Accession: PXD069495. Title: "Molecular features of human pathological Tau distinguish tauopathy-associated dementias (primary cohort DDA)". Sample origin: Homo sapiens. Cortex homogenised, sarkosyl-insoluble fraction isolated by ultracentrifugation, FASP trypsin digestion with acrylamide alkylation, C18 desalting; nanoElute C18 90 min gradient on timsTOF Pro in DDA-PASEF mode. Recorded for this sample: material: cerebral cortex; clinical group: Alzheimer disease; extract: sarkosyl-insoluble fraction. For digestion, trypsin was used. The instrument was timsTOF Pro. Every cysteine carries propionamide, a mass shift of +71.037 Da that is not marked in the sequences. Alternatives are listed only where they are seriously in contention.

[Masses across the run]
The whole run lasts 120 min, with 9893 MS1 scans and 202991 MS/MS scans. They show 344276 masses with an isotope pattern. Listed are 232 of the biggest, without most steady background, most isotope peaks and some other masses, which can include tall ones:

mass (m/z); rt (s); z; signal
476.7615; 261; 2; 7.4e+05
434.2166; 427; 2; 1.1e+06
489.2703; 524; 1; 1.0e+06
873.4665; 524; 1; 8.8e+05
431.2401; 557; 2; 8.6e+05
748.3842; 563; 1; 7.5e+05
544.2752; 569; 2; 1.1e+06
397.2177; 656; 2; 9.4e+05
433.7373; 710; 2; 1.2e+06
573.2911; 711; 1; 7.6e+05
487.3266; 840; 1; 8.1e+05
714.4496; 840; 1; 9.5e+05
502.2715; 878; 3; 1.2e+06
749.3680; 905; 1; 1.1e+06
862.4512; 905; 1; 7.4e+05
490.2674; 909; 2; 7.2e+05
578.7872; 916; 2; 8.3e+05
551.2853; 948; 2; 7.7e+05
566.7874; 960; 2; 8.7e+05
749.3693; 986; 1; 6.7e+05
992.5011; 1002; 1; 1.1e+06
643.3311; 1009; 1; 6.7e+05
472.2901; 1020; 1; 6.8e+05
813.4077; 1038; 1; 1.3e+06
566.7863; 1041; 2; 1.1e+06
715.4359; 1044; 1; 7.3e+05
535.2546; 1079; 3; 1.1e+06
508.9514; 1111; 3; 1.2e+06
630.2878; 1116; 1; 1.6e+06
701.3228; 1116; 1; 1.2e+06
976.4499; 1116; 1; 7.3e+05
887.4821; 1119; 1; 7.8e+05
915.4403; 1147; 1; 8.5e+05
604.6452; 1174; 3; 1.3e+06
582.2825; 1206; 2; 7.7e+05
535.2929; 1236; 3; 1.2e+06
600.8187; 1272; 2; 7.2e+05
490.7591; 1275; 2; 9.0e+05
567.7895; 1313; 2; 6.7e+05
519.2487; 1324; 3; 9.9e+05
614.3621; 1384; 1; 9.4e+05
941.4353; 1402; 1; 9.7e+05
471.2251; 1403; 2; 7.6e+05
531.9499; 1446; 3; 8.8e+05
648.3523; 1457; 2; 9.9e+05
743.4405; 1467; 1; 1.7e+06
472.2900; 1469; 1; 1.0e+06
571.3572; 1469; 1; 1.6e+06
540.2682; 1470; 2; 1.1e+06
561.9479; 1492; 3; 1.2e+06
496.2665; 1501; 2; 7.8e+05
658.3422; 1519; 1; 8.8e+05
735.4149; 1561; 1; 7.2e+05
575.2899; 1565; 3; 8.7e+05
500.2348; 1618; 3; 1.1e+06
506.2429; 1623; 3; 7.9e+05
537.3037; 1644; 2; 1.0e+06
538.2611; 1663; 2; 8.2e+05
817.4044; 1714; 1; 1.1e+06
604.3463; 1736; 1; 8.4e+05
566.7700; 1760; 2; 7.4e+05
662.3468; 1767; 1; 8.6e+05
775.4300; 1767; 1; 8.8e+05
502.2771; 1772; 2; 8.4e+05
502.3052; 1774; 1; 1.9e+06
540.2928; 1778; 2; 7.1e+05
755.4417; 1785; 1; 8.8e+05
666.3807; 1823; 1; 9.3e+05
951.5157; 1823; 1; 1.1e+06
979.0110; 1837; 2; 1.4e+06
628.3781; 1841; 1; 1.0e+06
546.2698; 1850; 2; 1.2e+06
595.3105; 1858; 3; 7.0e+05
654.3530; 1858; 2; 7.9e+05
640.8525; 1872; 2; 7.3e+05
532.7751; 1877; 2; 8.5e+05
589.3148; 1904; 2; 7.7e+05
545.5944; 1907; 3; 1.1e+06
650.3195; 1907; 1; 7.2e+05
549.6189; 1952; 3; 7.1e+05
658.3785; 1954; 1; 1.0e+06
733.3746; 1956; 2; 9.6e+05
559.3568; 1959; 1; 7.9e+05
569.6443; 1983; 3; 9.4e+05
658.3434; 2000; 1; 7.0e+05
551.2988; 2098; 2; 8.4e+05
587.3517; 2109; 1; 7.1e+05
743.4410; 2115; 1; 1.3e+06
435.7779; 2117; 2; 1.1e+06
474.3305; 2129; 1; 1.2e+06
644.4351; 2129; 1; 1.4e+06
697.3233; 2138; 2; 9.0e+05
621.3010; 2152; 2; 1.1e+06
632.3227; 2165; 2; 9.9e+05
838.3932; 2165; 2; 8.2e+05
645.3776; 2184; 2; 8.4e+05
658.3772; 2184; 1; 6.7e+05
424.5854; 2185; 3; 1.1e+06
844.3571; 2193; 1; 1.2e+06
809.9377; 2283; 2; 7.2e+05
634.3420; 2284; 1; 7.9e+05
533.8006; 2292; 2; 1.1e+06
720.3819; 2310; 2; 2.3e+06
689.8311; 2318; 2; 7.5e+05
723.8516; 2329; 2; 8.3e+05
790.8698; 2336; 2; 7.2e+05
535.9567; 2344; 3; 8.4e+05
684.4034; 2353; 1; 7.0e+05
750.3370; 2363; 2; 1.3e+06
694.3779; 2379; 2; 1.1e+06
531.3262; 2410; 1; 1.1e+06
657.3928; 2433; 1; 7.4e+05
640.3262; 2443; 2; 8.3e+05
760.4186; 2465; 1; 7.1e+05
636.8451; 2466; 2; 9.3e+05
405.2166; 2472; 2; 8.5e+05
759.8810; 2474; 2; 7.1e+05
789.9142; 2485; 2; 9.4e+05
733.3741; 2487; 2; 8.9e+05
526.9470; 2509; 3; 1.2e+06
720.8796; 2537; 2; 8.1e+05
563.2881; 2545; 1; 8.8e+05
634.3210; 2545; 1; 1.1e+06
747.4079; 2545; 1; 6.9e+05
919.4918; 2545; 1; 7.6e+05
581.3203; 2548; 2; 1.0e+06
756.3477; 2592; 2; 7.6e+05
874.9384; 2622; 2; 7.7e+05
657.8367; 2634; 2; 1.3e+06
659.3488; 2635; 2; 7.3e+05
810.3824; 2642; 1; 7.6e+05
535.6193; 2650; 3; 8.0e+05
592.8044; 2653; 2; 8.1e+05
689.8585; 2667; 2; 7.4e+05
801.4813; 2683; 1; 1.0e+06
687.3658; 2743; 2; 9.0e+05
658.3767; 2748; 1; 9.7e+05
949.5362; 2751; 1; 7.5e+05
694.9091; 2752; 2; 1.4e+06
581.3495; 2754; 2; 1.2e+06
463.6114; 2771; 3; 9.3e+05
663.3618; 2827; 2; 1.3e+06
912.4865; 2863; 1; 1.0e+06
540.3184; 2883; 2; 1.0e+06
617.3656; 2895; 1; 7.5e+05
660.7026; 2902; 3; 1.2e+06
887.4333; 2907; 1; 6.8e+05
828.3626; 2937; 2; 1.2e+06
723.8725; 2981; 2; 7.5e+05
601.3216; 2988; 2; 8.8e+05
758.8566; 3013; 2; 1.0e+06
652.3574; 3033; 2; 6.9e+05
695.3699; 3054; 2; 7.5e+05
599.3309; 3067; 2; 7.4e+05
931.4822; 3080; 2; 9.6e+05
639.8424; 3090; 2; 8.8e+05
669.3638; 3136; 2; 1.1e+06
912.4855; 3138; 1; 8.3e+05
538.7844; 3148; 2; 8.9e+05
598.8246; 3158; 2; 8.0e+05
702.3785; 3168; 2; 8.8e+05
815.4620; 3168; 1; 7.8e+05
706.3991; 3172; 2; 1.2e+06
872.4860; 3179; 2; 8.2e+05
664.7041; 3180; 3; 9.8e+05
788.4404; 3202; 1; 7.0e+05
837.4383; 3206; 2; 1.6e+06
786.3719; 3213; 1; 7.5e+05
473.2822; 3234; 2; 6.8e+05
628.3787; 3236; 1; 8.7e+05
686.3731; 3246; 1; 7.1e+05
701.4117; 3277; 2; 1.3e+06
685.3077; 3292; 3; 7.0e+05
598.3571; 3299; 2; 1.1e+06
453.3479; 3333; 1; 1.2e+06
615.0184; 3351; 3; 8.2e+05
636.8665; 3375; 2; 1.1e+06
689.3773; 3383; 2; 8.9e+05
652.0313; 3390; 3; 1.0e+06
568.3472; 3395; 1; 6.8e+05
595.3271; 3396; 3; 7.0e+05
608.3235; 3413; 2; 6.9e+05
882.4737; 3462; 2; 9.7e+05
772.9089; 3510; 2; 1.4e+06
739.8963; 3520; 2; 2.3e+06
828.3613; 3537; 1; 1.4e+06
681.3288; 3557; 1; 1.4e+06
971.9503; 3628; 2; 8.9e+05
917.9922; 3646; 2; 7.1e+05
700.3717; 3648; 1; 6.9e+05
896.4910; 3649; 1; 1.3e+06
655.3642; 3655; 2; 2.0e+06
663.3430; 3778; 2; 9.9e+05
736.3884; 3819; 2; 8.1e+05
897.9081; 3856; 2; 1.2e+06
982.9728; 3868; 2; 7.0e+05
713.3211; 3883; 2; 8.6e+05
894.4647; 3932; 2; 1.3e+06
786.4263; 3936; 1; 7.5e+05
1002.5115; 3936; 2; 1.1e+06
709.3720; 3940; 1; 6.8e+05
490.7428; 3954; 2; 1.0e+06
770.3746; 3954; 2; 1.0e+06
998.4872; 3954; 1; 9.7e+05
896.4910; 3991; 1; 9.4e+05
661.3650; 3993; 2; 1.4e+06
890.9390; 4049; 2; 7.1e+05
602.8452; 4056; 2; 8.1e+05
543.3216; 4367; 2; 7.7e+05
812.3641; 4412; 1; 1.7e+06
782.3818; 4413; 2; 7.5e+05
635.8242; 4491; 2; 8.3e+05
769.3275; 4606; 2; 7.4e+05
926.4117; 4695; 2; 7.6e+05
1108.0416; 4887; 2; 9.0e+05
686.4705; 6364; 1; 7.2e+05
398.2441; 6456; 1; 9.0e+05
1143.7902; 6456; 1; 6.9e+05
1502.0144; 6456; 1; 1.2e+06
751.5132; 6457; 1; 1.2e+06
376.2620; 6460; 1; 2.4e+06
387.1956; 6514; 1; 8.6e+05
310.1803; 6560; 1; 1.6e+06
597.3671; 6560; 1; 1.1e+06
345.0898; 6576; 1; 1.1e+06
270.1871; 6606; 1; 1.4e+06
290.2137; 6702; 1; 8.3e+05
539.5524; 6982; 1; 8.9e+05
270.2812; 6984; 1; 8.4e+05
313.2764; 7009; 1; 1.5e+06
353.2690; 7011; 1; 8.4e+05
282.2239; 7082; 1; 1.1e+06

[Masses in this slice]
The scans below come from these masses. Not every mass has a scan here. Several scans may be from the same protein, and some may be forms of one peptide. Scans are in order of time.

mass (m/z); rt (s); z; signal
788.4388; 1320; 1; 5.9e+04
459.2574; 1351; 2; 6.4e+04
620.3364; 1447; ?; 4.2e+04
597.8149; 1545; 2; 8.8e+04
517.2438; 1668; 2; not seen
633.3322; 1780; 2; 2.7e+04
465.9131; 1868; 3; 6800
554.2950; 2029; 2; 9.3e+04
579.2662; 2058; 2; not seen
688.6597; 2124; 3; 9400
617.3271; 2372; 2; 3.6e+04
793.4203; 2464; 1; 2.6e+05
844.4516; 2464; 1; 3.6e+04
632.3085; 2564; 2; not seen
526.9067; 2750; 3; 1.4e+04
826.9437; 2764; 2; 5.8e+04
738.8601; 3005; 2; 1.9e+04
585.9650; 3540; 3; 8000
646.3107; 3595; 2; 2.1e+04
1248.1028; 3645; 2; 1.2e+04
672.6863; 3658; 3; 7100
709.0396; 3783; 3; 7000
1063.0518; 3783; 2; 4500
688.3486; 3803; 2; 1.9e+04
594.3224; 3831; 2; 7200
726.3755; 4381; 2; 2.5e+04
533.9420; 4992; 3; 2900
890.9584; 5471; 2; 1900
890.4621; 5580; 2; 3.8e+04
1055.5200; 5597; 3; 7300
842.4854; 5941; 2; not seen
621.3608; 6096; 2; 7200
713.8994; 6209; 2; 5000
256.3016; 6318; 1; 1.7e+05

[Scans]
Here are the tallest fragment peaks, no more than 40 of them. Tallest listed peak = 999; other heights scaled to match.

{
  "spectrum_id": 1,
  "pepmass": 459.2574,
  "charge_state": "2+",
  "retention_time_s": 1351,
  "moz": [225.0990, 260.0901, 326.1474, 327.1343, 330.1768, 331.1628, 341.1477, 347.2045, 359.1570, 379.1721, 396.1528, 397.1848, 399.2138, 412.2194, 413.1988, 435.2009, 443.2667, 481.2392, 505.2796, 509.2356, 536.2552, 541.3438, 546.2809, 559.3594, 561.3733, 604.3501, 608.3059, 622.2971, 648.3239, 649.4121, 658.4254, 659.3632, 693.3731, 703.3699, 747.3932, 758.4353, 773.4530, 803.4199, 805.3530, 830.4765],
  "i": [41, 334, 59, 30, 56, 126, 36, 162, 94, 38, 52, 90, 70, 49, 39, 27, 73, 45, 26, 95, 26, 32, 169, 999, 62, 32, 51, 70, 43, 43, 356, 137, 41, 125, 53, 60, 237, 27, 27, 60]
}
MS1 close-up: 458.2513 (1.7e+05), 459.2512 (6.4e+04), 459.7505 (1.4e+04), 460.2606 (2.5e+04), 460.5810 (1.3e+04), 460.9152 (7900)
What each peak is: 347.2045 = y3 | 559.3594 = y5 | 658.4254 = y6 | 773.4530 = y7 | 830.4765 = y8 | 260.0901 = b3 | 359.1570 = b4 | 330.1768 = y3-NH3 | 443.2667 = y4-NH3 | 541.3438 = y5-H2O | 341.1477 = b4-H2O | 331.1628 = a4
Peptide: SGDVVLTAR - firm, 99%

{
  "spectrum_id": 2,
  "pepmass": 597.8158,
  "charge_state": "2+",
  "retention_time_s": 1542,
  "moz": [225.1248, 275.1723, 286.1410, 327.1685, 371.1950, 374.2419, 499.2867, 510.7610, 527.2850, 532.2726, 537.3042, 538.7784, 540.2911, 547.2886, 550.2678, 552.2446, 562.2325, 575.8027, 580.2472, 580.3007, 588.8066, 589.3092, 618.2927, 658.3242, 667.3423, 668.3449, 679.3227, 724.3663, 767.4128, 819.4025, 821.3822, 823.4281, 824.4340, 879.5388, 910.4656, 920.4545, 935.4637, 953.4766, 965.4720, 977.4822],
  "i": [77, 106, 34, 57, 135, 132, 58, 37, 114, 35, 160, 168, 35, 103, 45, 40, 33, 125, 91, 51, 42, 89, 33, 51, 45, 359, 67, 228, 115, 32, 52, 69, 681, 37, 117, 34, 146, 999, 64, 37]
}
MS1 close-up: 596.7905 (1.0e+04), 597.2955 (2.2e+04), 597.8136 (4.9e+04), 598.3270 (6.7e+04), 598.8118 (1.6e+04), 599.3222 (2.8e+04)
What each peak is: 667.3423 = y7 | 724.3663 = y8 | 823.4281 = y9 | 910.4656 = y10 | 977.4822 = b11 | 510.7610 = y11-H2O²⁺ | 588.8066 = p-H2O²⁺
Peptide: VGQSVGGAFSSAK - good, 85%

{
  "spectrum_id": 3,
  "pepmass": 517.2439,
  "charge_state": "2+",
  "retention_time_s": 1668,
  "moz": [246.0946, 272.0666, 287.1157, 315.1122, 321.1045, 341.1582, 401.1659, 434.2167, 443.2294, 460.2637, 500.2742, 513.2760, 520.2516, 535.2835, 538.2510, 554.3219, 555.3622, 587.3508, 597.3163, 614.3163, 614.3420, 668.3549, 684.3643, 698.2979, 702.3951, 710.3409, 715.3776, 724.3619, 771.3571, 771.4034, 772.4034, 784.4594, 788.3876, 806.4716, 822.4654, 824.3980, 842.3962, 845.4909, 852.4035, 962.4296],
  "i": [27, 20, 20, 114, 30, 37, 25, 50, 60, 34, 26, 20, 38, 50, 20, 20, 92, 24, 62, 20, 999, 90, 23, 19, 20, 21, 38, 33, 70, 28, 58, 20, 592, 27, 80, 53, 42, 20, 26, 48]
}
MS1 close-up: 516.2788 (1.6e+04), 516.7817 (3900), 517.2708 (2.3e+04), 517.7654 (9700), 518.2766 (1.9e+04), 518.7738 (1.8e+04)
What each peak is: 460.2637 = y3 | 614.3420 = y5 | 788.3876 = y6 | 962.4296 = y7 | 246.0946 = b2 | 597.3163 = y5-NH3 | 771.3571 = y6-NH3 | 341.1582 = internal PGW
Peptide: ACCPGWVR - good, 95%

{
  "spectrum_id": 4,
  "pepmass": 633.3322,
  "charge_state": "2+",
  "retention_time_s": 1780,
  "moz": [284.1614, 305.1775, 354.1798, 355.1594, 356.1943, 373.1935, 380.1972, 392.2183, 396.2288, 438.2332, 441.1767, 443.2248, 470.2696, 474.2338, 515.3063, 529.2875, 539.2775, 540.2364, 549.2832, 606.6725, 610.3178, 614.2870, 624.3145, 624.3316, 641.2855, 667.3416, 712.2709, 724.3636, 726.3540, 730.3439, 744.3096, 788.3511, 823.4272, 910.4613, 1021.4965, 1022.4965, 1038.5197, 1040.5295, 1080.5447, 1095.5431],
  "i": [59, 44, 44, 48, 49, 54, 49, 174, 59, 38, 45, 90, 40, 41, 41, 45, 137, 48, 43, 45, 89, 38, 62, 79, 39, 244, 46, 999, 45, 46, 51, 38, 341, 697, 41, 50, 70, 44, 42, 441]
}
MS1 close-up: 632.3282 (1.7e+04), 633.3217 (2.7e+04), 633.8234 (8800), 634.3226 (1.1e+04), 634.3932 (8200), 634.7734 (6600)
Compared with scan 2, the neutral mass is about 71.03 Da heavier. Shared peaks include that scan's y7, y8, y9 and y10.
What each peak is: 305.1775 = y3 | 392.2183 = y4 | 539.2775 = y5 | 610.3178 = y6 | 667.3416 = y7 | 724.3636 = y8 | 823.4272 = y9 | 910.4613 = y10 | 1038.5197 = y11 | 1095.5431 = y12 | 356.1943 = b4 | 443.2248 = b5 | 1021.4965 = y11-NH3 | 624.3145 = p-H2O²⁺ | 1022.4965 = y11-NH3+i
Peptide: AVGQSVGGAFSSAK - firm, 99%

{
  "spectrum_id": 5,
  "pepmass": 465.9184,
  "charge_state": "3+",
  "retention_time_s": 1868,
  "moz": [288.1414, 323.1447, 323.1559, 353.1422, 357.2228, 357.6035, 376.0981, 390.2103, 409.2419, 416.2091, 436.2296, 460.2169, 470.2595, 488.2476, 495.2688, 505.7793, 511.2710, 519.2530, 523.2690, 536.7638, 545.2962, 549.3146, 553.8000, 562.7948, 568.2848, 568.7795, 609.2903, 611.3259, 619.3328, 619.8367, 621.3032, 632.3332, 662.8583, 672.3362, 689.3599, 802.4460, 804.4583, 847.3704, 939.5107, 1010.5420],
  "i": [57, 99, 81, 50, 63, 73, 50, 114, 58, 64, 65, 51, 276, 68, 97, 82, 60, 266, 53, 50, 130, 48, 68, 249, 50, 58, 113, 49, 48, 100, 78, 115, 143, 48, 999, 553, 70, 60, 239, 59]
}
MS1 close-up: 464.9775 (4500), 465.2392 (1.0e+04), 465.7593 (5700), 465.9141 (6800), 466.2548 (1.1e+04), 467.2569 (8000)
What each peak is: 390.2103 = y3 | 519.2530 = y4 | 632.3332 = y5 | 689.3599 = y6 | 802.4460 = y7 | 939.5107 = y8 | 470.2595 = y8²⁺ | 1010.5420 = y9 | 505.7793 = y9²⁺ | 562.7948 = y10²⁺ | 619.3328 = y11²⁺ | 662.8583 = y12²⁺ | 611.3259 = b12²⁺ | 672.3362 = y6-NH3 | 323.1447 = internal NAH | 436.2296 = internal INAH
Peptide: ASINAHLGIEQSR - firm, 99%

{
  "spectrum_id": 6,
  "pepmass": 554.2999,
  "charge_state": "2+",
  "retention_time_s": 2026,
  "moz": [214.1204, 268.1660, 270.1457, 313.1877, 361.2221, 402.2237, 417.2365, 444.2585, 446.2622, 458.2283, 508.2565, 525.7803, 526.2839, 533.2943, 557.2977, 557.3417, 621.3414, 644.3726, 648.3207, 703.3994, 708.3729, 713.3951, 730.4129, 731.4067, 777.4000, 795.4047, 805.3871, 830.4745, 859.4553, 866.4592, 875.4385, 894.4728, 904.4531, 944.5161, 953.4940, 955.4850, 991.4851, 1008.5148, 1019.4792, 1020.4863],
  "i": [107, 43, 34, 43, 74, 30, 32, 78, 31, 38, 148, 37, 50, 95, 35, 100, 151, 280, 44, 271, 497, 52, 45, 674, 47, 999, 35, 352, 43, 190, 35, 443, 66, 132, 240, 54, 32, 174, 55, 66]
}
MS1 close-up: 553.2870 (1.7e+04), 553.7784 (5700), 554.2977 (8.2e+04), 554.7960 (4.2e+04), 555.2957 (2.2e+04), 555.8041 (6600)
What each peak is: 361.2221 = y3 | 508.2565 = y4 | 621.3414 = y5 | 708.3729 = y6 | 795.4047 = y7 | 894.4728 = y8 | 1008.5148 = y9 | 214.1204 = b2 | 313.1877 = b3 | 444.2585 = y4-CH4SO | 557.3417 = y5-CH4SO | 644.3726 = y6-CH4SO | 731.4067 = y7-CH4SO | 777.4000 = y7-H2O | 830.4745 = y8-CH4SO | 944.5161 = y9-CH4SO | 991.4851 = y9-NH3
Peptide: VNVSSIM[Oxidation]SVR - firm, 99%

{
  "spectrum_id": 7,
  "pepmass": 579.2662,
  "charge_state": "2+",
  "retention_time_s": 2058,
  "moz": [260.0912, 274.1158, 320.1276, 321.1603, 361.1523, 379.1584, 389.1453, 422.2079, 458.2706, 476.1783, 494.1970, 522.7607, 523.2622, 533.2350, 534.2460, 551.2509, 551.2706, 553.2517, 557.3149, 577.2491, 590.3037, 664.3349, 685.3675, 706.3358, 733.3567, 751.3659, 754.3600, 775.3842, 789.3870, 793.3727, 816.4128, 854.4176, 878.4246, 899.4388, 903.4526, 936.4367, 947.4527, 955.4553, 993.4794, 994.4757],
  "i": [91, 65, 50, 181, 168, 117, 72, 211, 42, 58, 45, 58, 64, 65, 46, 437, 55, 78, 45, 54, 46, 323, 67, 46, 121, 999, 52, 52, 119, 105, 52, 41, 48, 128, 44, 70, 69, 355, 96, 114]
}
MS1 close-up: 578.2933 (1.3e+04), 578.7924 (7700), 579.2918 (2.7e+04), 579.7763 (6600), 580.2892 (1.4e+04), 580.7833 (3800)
What each peak is: 321.1603 = y2 | 422.2079 = y3 | 551.2509 = y4 | 664.3349 = y5 | 751.3659 = y6 | 955.4553 = y8 | 260.0912 = b3 | 533.2350 = y4-H2O | 733.3567 = y6-H2O | 389.1453 = b4-H2O | 476.1783 = b5-H2O | 320.1276 = internal DGF
Peptide: SDGFSIETCK - firm, 99%

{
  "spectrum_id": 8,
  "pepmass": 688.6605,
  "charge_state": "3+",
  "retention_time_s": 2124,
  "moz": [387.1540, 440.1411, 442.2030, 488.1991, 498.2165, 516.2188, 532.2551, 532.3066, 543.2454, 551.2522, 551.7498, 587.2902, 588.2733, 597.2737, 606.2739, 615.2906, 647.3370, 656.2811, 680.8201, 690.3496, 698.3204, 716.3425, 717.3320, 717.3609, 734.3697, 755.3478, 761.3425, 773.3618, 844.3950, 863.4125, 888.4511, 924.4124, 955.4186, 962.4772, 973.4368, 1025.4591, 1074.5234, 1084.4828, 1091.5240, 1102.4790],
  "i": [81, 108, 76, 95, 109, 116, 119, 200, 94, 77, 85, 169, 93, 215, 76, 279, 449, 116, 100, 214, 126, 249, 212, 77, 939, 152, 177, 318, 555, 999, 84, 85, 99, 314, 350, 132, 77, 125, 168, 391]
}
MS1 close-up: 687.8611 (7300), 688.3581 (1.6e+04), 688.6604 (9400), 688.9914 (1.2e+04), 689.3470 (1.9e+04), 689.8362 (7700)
What each peak is: 532.3066 = y5 | 647.3370 = y6 | 734.3697 = y7 | 863.4125 = y8 | 962.4772 = y9 | 1091.5240 = y10 | 516.2188 = b5 | 615.2906 = b6 | 716.3425 = b7 | 773.3618 = b8 | 844.3950 = b9 | 973.4368 = b10 | 1102.4790 = b11 | 551.7498 = b11²⁺ | 717.3320 = y7-NH3 | 498.2165 = b5-H2O | 597.2737 = b6-H2O | 698.3204 = b7-H2O | 755.3478 = b8-H2O | 955.4186 = b10-H2O | 1084.4828 = b11-H2O | 387.1540 = internal GAEE
Peptide: GHAYSVTGAEEVESN[Deamidated]GSLQK - firm, 98%

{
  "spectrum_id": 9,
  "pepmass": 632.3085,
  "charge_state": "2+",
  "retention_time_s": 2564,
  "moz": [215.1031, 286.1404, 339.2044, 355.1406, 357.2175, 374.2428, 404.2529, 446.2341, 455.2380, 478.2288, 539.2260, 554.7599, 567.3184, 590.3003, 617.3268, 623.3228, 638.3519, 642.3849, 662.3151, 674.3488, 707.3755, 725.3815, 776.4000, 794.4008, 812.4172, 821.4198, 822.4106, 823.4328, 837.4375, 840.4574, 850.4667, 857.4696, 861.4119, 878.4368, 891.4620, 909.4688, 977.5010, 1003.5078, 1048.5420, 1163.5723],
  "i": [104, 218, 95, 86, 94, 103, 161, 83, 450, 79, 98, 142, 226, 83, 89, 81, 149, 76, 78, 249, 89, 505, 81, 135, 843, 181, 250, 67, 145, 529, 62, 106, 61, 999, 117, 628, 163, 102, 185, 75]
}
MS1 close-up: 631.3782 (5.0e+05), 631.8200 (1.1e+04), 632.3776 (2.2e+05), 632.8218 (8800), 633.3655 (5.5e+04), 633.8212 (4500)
What each peak is: 404.2529 = y4 | 567.3184 = y5 | 638.3519 = y6 | 725.3815 = y7 | 812.4172 = y8 | 909.4688 = y9 | 455.2380 = y9²⁺ | 355.1406 = b3 | 539.2260 = b5 | 707.3755 = y7-H2O | 794.4008 = y8-H2O | 891.4620 = y9-H2O | 446.2341 = y9-H2O²⁺
Peptide: [Glu->pyro-Glu]-EGWPSSAYGVTK - fair, 75%

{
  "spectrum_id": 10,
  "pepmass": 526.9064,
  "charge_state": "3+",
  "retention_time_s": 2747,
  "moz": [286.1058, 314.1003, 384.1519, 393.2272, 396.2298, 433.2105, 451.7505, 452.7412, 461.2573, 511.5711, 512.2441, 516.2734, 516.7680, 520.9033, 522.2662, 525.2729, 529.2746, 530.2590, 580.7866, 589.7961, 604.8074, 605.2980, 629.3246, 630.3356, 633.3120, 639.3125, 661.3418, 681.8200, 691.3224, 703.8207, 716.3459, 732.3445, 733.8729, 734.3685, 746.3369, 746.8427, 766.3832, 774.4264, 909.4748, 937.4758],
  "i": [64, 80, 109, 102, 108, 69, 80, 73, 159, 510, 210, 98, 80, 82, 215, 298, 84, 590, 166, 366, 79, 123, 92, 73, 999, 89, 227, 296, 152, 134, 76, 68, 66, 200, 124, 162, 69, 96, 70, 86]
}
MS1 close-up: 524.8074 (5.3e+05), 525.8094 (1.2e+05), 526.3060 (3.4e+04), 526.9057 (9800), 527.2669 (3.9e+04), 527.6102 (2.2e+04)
What each peak is: 393.2272 = y3 | 522.2662 = y4 | 396.2298 = y6²⁺ | 525.2729 = y8²⁺ | 589.7961 = y9²⁺ | 633.3120 = y10²⁺ | 681.8200 = y11²⁺ | 732.3445 = y12²⁺ | 314.1003 = b3 | 661.3418 = y5-NH3 | 774.4264 = y6-NH3 | 451.7505 = y7-H2O²⁺ | 516.2734 = y8-H2O²⁺ | 516.7680 = y8-NH3²⁺ | 580.7866 = y9-H2O²⁺ | 286.1058 = a3 | 520.9033 = p-H2O³⁺
Peptide: DTD[Dehydrated]SEEEIREAFR - good, 85%

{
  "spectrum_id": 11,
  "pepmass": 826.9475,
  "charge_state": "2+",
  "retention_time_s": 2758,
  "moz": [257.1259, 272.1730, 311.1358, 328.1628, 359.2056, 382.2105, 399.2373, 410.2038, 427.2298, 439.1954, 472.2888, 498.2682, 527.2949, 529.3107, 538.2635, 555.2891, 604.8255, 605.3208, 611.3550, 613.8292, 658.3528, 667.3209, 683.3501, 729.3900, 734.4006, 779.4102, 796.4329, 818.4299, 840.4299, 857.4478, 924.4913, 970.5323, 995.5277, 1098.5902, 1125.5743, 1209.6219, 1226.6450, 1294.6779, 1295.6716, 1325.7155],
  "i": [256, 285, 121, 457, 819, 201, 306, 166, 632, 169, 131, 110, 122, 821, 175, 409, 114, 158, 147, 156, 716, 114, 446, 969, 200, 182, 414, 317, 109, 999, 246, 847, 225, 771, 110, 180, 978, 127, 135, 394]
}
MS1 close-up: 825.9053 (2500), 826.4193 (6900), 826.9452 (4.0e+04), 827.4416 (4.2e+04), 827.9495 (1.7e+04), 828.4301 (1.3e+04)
What each peak is: 272.1730 = y2 | 359.2056 = y3 | 472.2888 = y4 | 529.3107 = y5 | 658.3528 = y6 | 729.3900 = y7 | 857.4478 = y8 | 970.5323 = y9 | 1098.5902 = y10 | 1226.6450 = y11 | 613.8292 = y11²⁺ | 1325.7155 = y12 | 734.4006 = y14²⁺ | 257.1259 = b3 | 328.1628 = b4 | 427.2298 = b5 | 555.2891 = b6 | 683.3501 = b7 | 796.4329 = b8 | 924.4913 = b9 | 995.5277 = b10 | 1294.6779 = b13 | 840.4299 = y8-NH3 | 1209.6219 = y11-NH3 | 604.8255 = y11-H2O²⁺ | 605.3208 = y11-NH3²⁺ | 311.1358 = b4-NH3 | 410.2038 = b5-NH3 | 538.2635 = b6-NH3 | 779.4102 = b8-NH3 | 399.2373 = a5 | 527.2949 = a6 | 818.4299 = p-NH3²⁺ | 498.2682 = internal QQLQ | 1295.6716 = b13+i
Peptide: GQAAVQQLQAEGLSPR - firm, 99%

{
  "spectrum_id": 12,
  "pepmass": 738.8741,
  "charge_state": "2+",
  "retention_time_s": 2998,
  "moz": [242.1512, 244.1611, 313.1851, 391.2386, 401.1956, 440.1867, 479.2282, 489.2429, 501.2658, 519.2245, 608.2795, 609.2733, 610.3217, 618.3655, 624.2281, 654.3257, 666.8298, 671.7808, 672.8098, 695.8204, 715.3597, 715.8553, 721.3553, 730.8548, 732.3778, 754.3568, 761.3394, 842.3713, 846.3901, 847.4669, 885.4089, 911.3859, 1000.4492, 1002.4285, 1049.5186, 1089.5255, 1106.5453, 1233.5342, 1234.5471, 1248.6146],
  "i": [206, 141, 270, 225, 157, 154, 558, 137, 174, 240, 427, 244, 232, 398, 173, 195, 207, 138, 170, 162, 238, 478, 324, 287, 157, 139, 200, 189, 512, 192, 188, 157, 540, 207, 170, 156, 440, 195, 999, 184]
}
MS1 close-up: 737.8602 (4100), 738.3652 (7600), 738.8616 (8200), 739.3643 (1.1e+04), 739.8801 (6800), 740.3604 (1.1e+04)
What each peak is: 244.1611 = y2 | 391.2386 = y3 | 618.3655 = y5 | 847.4669 = y7 | 1049.5186 = y9 | 1106.5453 = y10 | 610.3217 = y11²⁺ | 1089.5255 = y10-NH3
Peptide: EQLGSDQTNLFPK - firm, 99%

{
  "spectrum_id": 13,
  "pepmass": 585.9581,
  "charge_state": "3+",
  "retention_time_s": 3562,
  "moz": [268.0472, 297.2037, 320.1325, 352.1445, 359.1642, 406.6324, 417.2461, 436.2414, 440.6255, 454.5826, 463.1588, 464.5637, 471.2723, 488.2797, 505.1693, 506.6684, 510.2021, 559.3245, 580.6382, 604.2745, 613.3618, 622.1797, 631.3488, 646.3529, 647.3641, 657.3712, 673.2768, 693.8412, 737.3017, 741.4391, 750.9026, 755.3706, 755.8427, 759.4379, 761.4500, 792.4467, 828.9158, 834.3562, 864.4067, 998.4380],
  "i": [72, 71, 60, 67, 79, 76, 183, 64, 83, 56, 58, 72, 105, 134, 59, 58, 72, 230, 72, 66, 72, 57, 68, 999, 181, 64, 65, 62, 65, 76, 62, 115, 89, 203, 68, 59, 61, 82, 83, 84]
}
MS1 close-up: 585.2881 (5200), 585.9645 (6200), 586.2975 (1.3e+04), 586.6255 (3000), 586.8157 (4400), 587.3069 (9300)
What each peak is: 417.2461 = y3 | 488.2797 = y4 | 559.3245 = y5 | 646.3529 = y6 | 759.4379 = y7 | 755.3706 = y14²⁺ | 834.3562 = b8 | 741.4391 = y7-H2O
Peptide: VFDKDGN[Deamidated]GYISAAELR - fair, 80%

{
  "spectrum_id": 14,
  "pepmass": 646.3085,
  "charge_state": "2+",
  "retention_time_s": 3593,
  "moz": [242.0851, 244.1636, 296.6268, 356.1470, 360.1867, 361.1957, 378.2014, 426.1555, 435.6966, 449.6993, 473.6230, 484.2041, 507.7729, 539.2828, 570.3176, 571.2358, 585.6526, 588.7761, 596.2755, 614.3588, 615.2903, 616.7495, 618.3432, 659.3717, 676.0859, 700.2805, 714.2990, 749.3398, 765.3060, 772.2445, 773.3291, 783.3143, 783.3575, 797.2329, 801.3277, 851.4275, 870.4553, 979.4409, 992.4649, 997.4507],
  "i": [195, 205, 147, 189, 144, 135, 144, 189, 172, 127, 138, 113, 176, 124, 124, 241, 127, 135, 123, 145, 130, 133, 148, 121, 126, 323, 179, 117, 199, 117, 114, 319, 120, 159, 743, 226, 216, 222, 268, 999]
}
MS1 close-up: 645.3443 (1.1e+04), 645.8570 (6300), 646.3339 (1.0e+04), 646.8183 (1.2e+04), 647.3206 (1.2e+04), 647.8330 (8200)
What each peak is: 571.2358 = b6 | 700.2805 = b7 | 801.3277 = b8 | 997.4507 = b10 | 783.3143 = b8-H2O | 979.4409 = b10-H2O | 773.3291 = a8 | 356.1470 = internal PEE | 484.2041 = internal PEEGA
Peptide: SPEEGAETPVYL - fair, 70%

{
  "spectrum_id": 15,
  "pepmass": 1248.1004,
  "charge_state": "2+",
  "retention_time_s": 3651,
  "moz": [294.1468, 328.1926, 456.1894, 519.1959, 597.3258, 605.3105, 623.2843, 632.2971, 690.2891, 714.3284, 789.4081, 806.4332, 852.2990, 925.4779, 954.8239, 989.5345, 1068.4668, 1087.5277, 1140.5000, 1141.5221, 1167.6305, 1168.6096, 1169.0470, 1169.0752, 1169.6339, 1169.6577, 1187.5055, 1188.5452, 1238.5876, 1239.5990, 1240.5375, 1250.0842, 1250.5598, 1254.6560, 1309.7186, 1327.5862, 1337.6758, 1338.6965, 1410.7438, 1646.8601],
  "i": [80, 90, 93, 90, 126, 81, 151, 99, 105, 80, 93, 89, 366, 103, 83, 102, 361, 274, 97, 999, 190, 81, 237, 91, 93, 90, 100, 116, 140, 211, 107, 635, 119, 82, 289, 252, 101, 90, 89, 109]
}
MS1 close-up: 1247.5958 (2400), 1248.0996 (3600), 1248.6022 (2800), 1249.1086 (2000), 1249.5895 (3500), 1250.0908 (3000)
What each peak is: 294.1468 = y2 | 623.2843 = y6 | 1068.4668 = y11 | 1240.5375 = y13 | 1327.5862 = y14 | 1141.5221 = y23²⁺ | 597.3258 = b6 | 1167.6305 = b11 | 1254.6560 = b12 | 1338.6965 = b13-NH3 | 1238.5876 = p-H2O²⁺
Peptide: VIPATDLSEQISTAGTEASGTGNM[Oxidation]K as its M+1 isotope - good, 90%

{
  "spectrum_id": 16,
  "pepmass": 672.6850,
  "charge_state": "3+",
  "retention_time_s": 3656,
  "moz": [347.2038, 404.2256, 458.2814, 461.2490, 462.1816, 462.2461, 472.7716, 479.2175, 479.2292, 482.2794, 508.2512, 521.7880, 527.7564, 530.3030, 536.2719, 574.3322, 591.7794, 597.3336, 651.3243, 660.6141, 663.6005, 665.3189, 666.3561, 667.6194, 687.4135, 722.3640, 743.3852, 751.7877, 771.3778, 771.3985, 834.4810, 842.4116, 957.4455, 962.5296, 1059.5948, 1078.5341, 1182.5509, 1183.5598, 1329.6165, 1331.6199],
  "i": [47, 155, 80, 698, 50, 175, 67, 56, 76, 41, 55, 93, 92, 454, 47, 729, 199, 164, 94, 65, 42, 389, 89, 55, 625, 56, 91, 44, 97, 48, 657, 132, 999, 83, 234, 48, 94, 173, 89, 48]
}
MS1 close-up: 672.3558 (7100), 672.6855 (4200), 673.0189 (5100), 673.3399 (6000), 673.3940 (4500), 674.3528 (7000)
What each peak is: 347.2038 = y3 | 404.2256 = y4 | 461.2490 = y5 | 574.3322 = y6 | 687.4135 = y7 | 834.4810 = y8 | 962.5296 = y9 | 1059.5948 = y10 | 530.3030 = y10²⁺ | 597.3336 = b5 | 771.3778 = b6 | 842.4116 = b7 | 957.4455 = b8 | 479.2292 = b8²⁺ | 527.7564 = b9²⁺ | 1182.5509 = b10 | 591.7794 = b10²⁺ | 1329.6165 = b11 | 665.3189 = b11²⁺ | 472.7716 = y9-H2O²⁺ | 521.7880 = y10-NH3²⁺ | 743.3852 = a6
Peptide: RPTEICADPQFIIGGATR - firm, 99%

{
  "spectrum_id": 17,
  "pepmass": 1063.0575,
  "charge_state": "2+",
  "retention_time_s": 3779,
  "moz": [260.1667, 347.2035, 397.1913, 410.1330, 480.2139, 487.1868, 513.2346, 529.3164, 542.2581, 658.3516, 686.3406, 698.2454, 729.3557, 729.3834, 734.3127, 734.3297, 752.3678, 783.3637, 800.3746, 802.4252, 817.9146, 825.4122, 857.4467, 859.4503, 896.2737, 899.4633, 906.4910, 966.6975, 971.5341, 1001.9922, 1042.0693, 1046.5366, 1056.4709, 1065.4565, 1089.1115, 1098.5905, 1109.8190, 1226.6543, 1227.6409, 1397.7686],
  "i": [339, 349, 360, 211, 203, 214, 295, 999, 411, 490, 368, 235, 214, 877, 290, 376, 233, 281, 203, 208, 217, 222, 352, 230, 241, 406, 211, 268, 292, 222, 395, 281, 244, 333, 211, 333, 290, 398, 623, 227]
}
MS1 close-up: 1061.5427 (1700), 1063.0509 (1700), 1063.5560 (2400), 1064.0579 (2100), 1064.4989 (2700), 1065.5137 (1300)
Compared with scan 11, this peptide measures about 472.22 Da heavier. The peaks in common include scan 11's y5, y6, y7, y8, y10 and y11. Moved by the same mass: that scan's b3 to 729.3557 (b7 here), b4 to 800.3746 (b8 here), b5 to 899.4633 (b9 here).
What each peak is: 529.3164 = y5 | 658.3516 = y6 | 729.3834 = y7 | 857.4467 = y8 | 1098.5905 = y10 | 1226.6543 = y11 | 729.3557 = b7 | 800.3746 = b8 | 899.4633 = b9 | 783.3637 = b8-NH3
Peptide: DVTRGQ[Deamidated]AAVQQLQAEGLSPR - fair, 65%; DVTR[Deamidated]GQAAVQQLQAEGLSPR - speculative, 15%
The fragments leave the site open.

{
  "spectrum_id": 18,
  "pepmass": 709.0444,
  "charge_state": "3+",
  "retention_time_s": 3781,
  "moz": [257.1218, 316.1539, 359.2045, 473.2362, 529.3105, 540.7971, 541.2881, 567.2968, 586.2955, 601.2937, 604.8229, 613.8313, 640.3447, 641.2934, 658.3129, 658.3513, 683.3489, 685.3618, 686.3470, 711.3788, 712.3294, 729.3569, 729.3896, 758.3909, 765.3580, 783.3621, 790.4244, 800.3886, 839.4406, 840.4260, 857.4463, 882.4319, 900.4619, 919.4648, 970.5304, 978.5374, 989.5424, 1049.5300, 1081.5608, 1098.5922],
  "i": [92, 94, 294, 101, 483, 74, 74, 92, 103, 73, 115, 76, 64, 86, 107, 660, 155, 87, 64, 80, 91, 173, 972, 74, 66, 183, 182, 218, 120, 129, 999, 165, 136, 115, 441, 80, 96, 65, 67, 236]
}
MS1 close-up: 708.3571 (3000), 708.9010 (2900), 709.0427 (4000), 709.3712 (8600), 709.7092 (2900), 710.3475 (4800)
Compared with scan 11, the neutral mass is about 472.23 Da heavier. Recurring here: scan 11's y3, y5, y6, y7, y8, y9, y10 and y11²⁺. Shifted by that mass: that scan's b3 to 729.3569 (b7 here), b4 to 800.3886 (b8 here).
What each peak is: 359.2045 = y3 | 529.3105 = y5 | 658.3513 = y6 | 729.3896 = y7 | 857.4463 = y8 | 970.5304 = y9 | 1098.5922 = y10 | 613.8313 = y11²⁺ | 316.1539 = b3 | 473.2362 = b4 | 658.3129 = b6 | 729.3569 = b7 | 800.3886 = b8 | 640.3447 = y6-H2O | 711.3788 = y7-H2O | 839.4406 = y8-H2O | 840.4260 = y8-NH3 | 1081.5608 = y10-NH3 | 540.7971 = y10-H2O²⁺ | 541.2881 = y10-NH3²⁺ | 604.8229 = y11-H2O²⁺ | 257.1218 = b5-NH3²⁺ | 641.2934 = b6-NH3 | 712.3294 = b7-NH3 | 783.3621 = b8-NH3 | 882.4319 = b9-NH3
Peptide: DVTR[Deamidated]GQAAVQQLQAEGLSPR - good, 90%

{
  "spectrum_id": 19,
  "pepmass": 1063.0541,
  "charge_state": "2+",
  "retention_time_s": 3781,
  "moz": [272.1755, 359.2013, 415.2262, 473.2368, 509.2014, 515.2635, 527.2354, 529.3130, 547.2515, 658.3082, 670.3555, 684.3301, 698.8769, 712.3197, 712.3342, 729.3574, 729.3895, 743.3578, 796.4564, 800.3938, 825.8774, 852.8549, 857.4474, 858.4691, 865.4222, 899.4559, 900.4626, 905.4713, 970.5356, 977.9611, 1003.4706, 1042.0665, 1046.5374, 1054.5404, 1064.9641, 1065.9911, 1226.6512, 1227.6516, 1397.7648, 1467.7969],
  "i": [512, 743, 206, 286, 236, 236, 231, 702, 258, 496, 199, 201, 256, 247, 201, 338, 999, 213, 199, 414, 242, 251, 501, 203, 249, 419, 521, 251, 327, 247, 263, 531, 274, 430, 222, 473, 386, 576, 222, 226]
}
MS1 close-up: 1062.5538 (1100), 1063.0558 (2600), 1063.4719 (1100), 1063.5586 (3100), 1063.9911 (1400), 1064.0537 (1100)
Same neutral mass as scan 18, in a different charge state and at about the same time. The peaks in common include scan 18's b6, b7, b8, y3, y5, y7, y8 and y9.
What each peak is: 272.1755 = y2 | 359.2013 = y3 | 529.3130 = y5 | 729.3895 = y7 | 857.4474 = y8 | 970.5356 = y9 | 1226.6512 = y11 | 698.8769 = y13²⁺ | 1467.7969 = y14 | 905.4713 = y17²⁺ | 473.2368 = b4 | 658.3082 = b6 | 729.3574 = b7 | 800.3938 = b8 | 899.4559 = b9 | 712.3197 = b7-NH3 | 1054.5404 = p-NH3²⁺ | 1227.6516 = y11+i
Peptide: DVTR[Deamidated]GQAAVQQLQAEGLSPR - fair, 70%; DVTRGQ[Deamidated]AAVQQLQAEGLSPR - speculative, 25%
The fragments leave the site open.

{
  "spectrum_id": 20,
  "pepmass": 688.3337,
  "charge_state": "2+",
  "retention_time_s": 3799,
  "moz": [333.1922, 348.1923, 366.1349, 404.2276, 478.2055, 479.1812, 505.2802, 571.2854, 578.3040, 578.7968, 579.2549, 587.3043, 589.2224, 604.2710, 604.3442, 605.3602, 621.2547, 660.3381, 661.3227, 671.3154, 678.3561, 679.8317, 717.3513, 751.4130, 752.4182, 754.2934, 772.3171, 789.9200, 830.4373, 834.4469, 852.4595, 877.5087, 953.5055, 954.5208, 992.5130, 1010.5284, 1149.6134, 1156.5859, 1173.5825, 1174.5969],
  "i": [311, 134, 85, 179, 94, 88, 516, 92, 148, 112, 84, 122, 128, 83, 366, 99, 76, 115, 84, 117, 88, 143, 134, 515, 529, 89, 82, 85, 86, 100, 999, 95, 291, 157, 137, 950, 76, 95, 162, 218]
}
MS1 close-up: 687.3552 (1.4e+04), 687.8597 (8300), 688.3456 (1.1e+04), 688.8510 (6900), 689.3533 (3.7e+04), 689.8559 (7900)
What each peak is: 333.1922 = y2 | 404.2276 = y3 | 505.2802 = y4 | 604.3442 = y5 | 751.4130 = y6 | 852.4595 = y7 | 953.5055 = y8 | 1010.5284 = y9 | 1173.5825 = y10 | 587.3043 = y10²⁺ | 366.1349 = b3 | 772.3171 = b7 | 834.4469 = y7-H2O | 992.5130 = y9-H2O | 578.3040 = y10-H2O²⁺ | 754.2934 = b7-H2O | 348.1923 = internal TFV
Peptide: SDYGTTFVTAWK - firm, 99%

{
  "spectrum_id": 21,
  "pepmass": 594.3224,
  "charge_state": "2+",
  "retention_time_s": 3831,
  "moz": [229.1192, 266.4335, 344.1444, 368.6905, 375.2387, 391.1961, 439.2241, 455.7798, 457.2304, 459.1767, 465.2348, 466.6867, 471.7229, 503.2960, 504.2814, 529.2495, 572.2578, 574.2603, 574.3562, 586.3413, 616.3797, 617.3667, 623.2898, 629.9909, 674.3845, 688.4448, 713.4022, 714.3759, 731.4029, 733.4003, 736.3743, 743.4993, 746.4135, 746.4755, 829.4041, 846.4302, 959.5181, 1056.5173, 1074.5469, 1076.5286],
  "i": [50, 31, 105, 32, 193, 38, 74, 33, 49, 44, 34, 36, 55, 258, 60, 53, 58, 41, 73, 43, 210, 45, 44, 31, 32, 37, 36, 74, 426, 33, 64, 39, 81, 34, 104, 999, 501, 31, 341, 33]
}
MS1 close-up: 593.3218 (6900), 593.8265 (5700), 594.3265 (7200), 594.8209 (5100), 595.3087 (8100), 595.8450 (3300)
What each peak is: 375.2387 = y3 | 503.2960 = y4 | 616.3797 = y5 | 731.4029 = y6 | 846.4302 = y7 | 959.5181 = y8 | 1074.5469 = y9 | 229.1192 = b2 | 457.2304 = b4 | 572.2578 = b5 | 713.4022 = y6-H2O | 714.3759 = y6-NH3 | 829.4041 = y7-NH3 | 439.2241 = b4-H2O | 344.1444 = internal DID | 459.1767 = internal DIDD
Peptide: LDIDDLQSIR - firm, 99%

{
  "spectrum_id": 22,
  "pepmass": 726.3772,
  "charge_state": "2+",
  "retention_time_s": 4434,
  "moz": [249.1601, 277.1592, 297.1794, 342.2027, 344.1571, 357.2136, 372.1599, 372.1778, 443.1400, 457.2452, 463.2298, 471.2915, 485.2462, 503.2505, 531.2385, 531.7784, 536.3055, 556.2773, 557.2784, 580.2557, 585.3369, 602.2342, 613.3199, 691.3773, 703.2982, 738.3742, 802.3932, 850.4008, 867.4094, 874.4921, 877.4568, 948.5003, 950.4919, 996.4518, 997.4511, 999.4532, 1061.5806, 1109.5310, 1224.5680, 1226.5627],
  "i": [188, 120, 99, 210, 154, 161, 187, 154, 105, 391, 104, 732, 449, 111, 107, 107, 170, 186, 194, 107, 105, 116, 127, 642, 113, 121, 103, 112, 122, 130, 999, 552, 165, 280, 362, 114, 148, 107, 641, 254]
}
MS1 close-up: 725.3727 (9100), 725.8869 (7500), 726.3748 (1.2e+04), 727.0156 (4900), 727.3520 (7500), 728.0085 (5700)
What each peak is: none
Peptide: unknown

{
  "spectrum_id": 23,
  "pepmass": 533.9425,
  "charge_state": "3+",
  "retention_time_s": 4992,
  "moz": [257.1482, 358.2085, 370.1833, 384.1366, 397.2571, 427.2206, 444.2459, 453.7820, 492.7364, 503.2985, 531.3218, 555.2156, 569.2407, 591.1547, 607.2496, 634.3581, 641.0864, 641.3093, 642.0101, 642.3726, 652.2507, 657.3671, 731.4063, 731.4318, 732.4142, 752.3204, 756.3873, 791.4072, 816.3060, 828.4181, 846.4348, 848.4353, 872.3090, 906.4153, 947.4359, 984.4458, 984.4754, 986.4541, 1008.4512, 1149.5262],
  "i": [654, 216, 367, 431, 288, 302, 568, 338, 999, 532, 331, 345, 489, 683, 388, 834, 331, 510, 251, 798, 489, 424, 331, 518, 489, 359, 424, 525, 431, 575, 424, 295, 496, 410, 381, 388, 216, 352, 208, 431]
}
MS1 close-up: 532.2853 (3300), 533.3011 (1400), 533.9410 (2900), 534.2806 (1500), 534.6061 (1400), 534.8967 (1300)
Compared with scan 21, this peptide measures about 412.18 Da heavier. Shared peaks include that scan's y4, y6 and y7. Moved by the same mass: that scan's b2 to 641.3093 (b5 here), b5 to 984.4458 (b8 here).
What each peak is: 503.2985 = y4 | 731.4063 = y6 | 846.4348 = y7 | 641.3093 = b5 | 984.4458 = b8 | 358.2085 = y3-NH3 | 828.4181 = y7-H2O
Peptide: FHQLDIDDLQSIR - good, 90%

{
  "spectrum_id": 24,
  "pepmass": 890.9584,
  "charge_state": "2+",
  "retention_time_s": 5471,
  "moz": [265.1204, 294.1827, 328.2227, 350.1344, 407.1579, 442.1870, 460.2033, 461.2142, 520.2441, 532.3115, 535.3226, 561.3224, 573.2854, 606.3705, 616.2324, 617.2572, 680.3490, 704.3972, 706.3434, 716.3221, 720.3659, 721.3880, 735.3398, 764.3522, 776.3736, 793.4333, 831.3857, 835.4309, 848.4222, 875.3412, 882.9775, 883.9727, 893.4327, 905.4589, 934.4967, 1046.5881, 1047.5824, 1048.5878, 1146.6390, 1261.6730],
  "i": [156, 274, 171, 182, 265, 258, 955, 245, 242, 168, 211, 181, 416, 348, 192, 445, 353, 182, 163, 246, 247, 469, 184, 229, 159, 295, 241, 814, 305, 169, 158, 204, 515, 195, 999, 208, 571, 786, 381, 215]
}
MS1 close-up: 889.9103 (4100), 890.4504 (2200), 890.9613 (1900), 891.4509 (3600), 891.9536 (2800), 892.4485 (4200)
What each peak is: 294.1827 = y2 | 535.3226 = y5 | 606.3705 = y6 | 721.3880 = y7 | 835.4309 = y8 | 934.4967 = y9 | 1047.5824 = y10 | 1146.6390 = y11 | 1261.6730 = y12 | 350.1344 = b3 | 407.1579 = b4 | 520.2441 = b5 | 617.2572 = b6-H2O | 716.3221 = b7-H2O | 265.1204 = a2
Peptide: EYGGLDVLVNN[Deamidated]AGIAFK - good, 95%

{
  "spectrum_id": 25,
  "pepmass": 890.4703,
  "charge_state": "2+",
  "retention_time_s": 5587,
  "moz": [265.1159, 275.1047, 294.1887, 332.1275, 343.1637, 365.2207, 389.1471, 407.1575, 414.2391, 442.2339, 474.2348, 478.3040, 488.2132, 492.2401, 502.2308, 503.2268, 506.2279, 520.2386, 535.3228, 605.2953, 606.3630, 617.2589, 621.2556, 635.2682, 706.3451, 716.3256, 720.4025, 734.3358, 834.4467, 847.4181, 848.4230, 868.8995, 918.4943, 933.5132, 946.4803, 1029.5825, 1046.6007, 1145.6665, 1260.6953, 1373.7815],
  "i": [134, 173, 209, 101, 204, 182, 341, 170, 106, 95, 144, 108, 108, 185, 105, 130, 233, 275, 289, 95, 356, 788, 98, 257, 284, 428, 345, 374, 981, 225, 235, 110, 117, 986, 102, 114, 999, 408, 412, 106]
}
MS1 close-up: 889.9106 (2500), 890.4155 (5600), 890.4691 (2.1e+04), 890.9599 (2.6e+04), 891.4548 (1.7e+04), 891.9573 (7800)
Compared with scan 24, this peptide measures about 0.98 Da lighter. The peaks in common include scan 24's b4, b5, y5 and y6. Moved by the same mass: that scan's y7 to 720.4025, y8 to 834.4467, y9 to 933.5132, y10 to 1046.6007, y11 to 1145.6665.
What each peak is: 365.2207 = y3 | 478.3040 = y4 | 535.3228 = y5 | 606.3630 = y6 | 720.4025 = y7 | 834.4467 = y8 | 933.5132 = y9 | 1046.6007 = y10 | 1145.6665 = y11 | 1260.6953 = y12 | 1373.7815 = y13 | 407.1575 = b4 | 520.2386 = b5 | 635.2682 = b6 | 734.3358 = b7 | 847.4181 = b8 | 946.4803 = b9 | 1029.5825 = y10-NH3 | 275.1047 = b2-H2O | 332.1275 = b3-H2O | 389.1471 = b4-H2O | 502.2308 = b5-H2O | 617.2589 = b6-H2O | 716.3256 = b7-H2O | 265.1159 = a2 | 706.3451 = a7 | 918.4943 = a9 | 343.1637 = internal GGLD | 848.4230 = b8+i
Peptide: EYGGLDVLVNNAGIAFK - firm, 99%

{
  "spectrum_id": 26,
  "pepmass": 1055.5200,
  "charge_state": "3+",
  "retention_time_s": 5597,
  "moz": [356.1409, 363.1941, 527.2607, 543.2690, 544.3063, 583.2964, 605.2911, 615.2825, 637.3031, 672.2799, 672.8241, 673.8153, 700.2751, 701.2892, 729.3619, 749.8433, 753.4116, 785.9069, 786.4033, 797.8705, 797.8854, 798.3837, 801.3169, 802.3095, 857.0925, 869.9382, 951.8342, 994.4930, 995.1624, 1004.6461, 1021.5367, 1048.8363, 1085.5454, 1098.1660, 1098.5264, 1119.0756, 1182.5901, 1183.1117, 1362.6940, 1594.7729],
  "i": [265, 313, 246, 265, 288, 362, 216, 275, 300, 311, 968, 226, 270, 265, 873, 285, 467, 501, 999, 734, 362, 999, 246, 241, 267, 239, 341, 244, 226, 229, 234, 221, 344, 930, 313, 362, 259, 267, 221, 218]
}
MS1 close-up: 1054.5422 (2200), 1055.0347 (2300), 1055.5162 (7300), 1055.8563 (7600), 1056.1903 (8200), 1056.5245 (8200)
What each peak is: 363.1941 = y3 | 1085.5454 = y10 | 543.2690 = y10²⁺ | 1594.7729 = y15 | 797.8854 = y15²⁺ | 700.2751 = b7 | 801.3169 = b8 | 994.4930 = y19-NH3²⁺
Peptide: SPEEGAETPVYLALLPPDAEGPHGQFVSEK - tentative, 60%

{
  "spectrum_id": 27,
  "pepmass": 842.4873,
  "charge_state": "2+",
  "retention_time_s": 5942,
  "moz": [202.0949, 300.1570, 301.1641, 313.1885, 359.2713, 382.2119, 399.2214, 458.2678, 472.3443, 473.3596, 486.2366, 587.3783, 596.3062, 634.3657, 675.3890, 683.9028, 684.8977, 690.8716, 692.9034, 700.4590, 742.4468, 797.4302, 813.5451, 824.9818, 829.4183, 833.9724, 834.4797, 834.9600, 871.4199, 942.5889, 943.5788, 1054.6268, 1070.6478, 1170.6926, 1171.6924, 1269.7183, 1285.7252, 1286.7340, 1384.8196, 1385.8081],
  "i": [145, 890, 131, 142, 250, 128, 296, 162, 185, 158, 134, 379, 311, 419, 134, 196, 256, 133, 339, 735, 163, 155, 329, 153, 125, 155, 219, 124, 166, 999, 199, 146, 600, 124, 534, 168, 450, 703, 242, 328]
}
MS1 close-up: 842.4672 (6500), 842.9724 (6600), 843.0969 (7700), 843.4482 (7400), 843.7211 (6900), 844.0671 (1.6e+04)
What each peak is: 359.2713 = y3 | 472.3443 = y4 | 587.3783 = y5 | 700.4590 = y6 | 813.5451 = y7 | 942.5889 = y8 | 1070.6478 = y9 | 1171.6924 = y10 | 1285.7252 = y11 | 1384.8196 = y12 | 692.9034 = y12²⁺ | 742.4468 = y13²⁺ | 300.1570 = b3 | 399.2214 = b4 | 871.4199 = b8 | 634.3657 = y11-H2O²⁺ | 683.9028 = y12-H2O²⁺ | 596.3062 = b6-H2O | 833.9724 = p-NH3²⁺ | 313.1885 = internal VVN | 834.4797 = p-NH3²⁺+i | 1286.7340 = y11+i
Peptide: EAVVNTQELLDLLVK - firm, 99%

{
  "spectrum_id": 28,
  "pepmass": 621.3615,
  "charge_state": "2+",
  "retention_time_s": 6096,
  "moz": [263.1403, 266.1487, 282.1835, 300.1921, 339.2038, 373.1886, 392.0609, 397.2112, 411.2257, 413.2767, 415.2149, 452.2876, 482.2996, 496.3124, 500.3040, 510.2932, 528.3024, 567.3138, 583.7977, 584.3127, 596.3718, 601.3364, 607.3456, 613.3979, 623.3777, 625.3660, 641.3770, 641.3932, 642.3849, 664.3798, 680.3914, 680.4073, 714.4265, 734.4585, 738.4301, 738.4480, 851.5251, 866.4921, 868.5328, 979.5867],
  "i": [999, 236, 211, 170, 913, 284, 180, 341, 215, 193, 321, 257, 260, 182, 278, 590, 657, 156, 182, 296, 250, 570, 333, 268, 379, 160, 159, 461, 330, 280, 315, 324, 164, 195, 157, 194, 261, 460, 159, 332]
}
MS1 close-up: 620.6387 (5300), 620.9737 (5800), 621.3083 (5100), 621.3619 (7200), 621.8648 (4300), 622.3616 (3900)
What each peak is: 263.1403 = y2 | 601.3364 = y5 | 714.4265 = y6 | 300.1921 = b3 | 413.2767 = b4 | 528.3024 = b5 | 641.3932 = b6 | 738.4480 = b7 | 851.5251 = b8 | 979.5867 = b9 | 373.1886 = y3-H2O | 584.3127 = y5-NH3 | 282.1835 = b3-H2O | 510.2932 = b5-H2O | 623.3777 = b6-H2O | 613.3979 = a6 | 339.2038 = internal PLQ | 452.2876 = internal LPLQ
Peptide: LSVLDLPLQPF - firm, 99%

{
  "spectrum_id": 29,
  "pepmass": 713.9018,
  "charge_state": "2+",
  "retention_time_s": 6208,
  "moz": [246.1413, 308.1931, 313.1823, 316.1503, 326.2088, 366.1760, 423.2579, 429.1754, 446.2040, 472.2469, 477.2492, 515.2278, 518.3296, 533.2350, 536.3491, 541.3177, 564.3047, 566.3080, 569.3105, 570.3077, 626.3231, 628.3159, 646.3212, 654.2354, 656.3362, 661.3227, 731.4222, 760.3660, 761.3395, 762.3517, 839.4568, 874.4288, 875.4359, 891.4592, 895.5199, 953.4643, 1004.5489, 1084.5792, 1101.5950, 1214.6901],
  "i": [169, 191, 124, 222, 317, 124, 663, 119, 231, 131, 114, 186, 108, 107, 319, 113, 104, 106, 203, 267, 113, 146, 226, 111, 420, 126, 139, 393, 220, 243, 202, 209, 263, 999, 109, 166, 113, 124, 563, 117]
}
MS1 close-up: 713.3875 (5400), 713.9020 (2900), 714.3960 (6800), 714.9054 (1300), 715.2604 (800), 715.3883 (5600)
What each peak is: none
Peptide: none found

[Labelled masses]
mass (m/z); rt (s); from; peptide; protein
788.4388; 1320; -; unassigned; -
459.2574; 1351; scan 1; SGDVVLTAR; CBR1 (or a close relative)
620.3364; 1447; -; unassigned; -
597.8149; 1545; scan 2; VGQSVGGAFSSAK; AVL9
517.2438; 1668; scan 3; ACCPGWVR; CBR1
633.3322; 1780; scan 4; AVGQSVGGAFSSAK; AVL9
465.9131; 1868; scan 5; ASINAHLGIEQSR; CSNK1A1 (or a close relative)
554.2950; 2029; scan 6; VNVSSIM[Oxidation]SVR; CBR1
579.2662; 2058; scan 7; SDGFSIETCK; CAPN2
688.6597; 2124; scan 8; GHAYSVTGAEEVESN[Deamidated]GSLQK; CAPN2
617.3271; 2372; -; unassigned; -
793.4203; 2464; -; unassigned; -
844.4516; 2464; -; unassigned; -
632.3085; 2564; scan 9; [Glu->pyro-Glu]-EGWPSSAYGVTK (uncertain); CBR1, if the peptide is right
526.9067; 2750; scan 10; DTD[Dehydrated]SEEEIREAFR; CALM1
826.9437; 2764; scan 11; GQAAVQQLQAEGLSPR; CBR1 (or a close relative)
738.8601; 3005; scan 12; EQLGSDQTNLFPK; AVL9
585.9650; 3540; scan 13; VFDKDGN[Deamidated]GYISAAELR (uncertain); CALM1, if the peptide is right
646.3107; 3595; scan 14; SPEEGAETPVYL (uncertain); CBR1, if the peptide is right
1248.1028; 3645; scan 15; VIPATDLSEQISTAGTEASGTGNM[Oxidation]K as its M+1 isotope; PYGL
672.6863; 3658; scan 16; RPTEICADPQFIIGGATR; CAPN2
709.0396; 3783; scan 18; DVTR[Deamidated]GQAAVQQLQAEGLSPR; CBR1
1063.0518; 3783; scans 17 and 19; DVTR[Deamidated]GQAAVQQLQAEGLSPR (site uncertain); CBR1
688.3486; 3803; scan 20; SDYGTTFVTAWK; AVL9
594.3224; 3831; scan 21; LDIDDLQSIR; CBR1 (or a close relative)
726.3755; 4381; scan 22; unassigned; -
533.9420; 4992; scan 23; FHQLDIDDLQSIR; CBR1 (or a close relative)
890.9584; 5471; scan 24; EYGGLDVLVNN[Deamidated]AGIAFK; CBR1
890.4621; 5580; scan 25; EYGGLDVLVNNAGIAFK; CBR1
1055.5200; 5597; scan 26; SPEEGAETPVYLALLPPDAEGPHGQFVSEK (uncertain); CBR1, if the peptide is right
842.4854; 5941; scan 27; EAVVNTQELLDLLVK; PRPF8
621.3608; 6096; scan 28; LSVLDLPLQPF; SYT12
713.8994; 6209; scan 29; unassigned; -
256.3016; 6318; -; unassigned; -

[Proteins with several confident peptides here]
- Scans 1, 3, 6, 11, 18, 19, 21, 23, 24 and 25: 8 peptides of Carbonyl reductase [NADPH] 1 (CBR1, P16152). These scans cover residues 30-71, 80-96, 136-145 and 225-232 of its 277 residues. 4 of the peptides could also come from a close relative. Scans 9, 14, 17 and 26 may belong here too.
- Scans 2, 4, 12 and 20: 4 peptides of Late secretory pathway protein AVL9 homolog (AVL9, Q8NBF6). These scans cover residues 348-360, 530-541 and 609-622 of its 648 residues.
- Scans 7, 8 and 16: 3 peptides of Calpain-2 catalytic subunit (CAPN2, P17655). These scans cover residues 77-94, 261-280 and 569-578 of its 700 residues.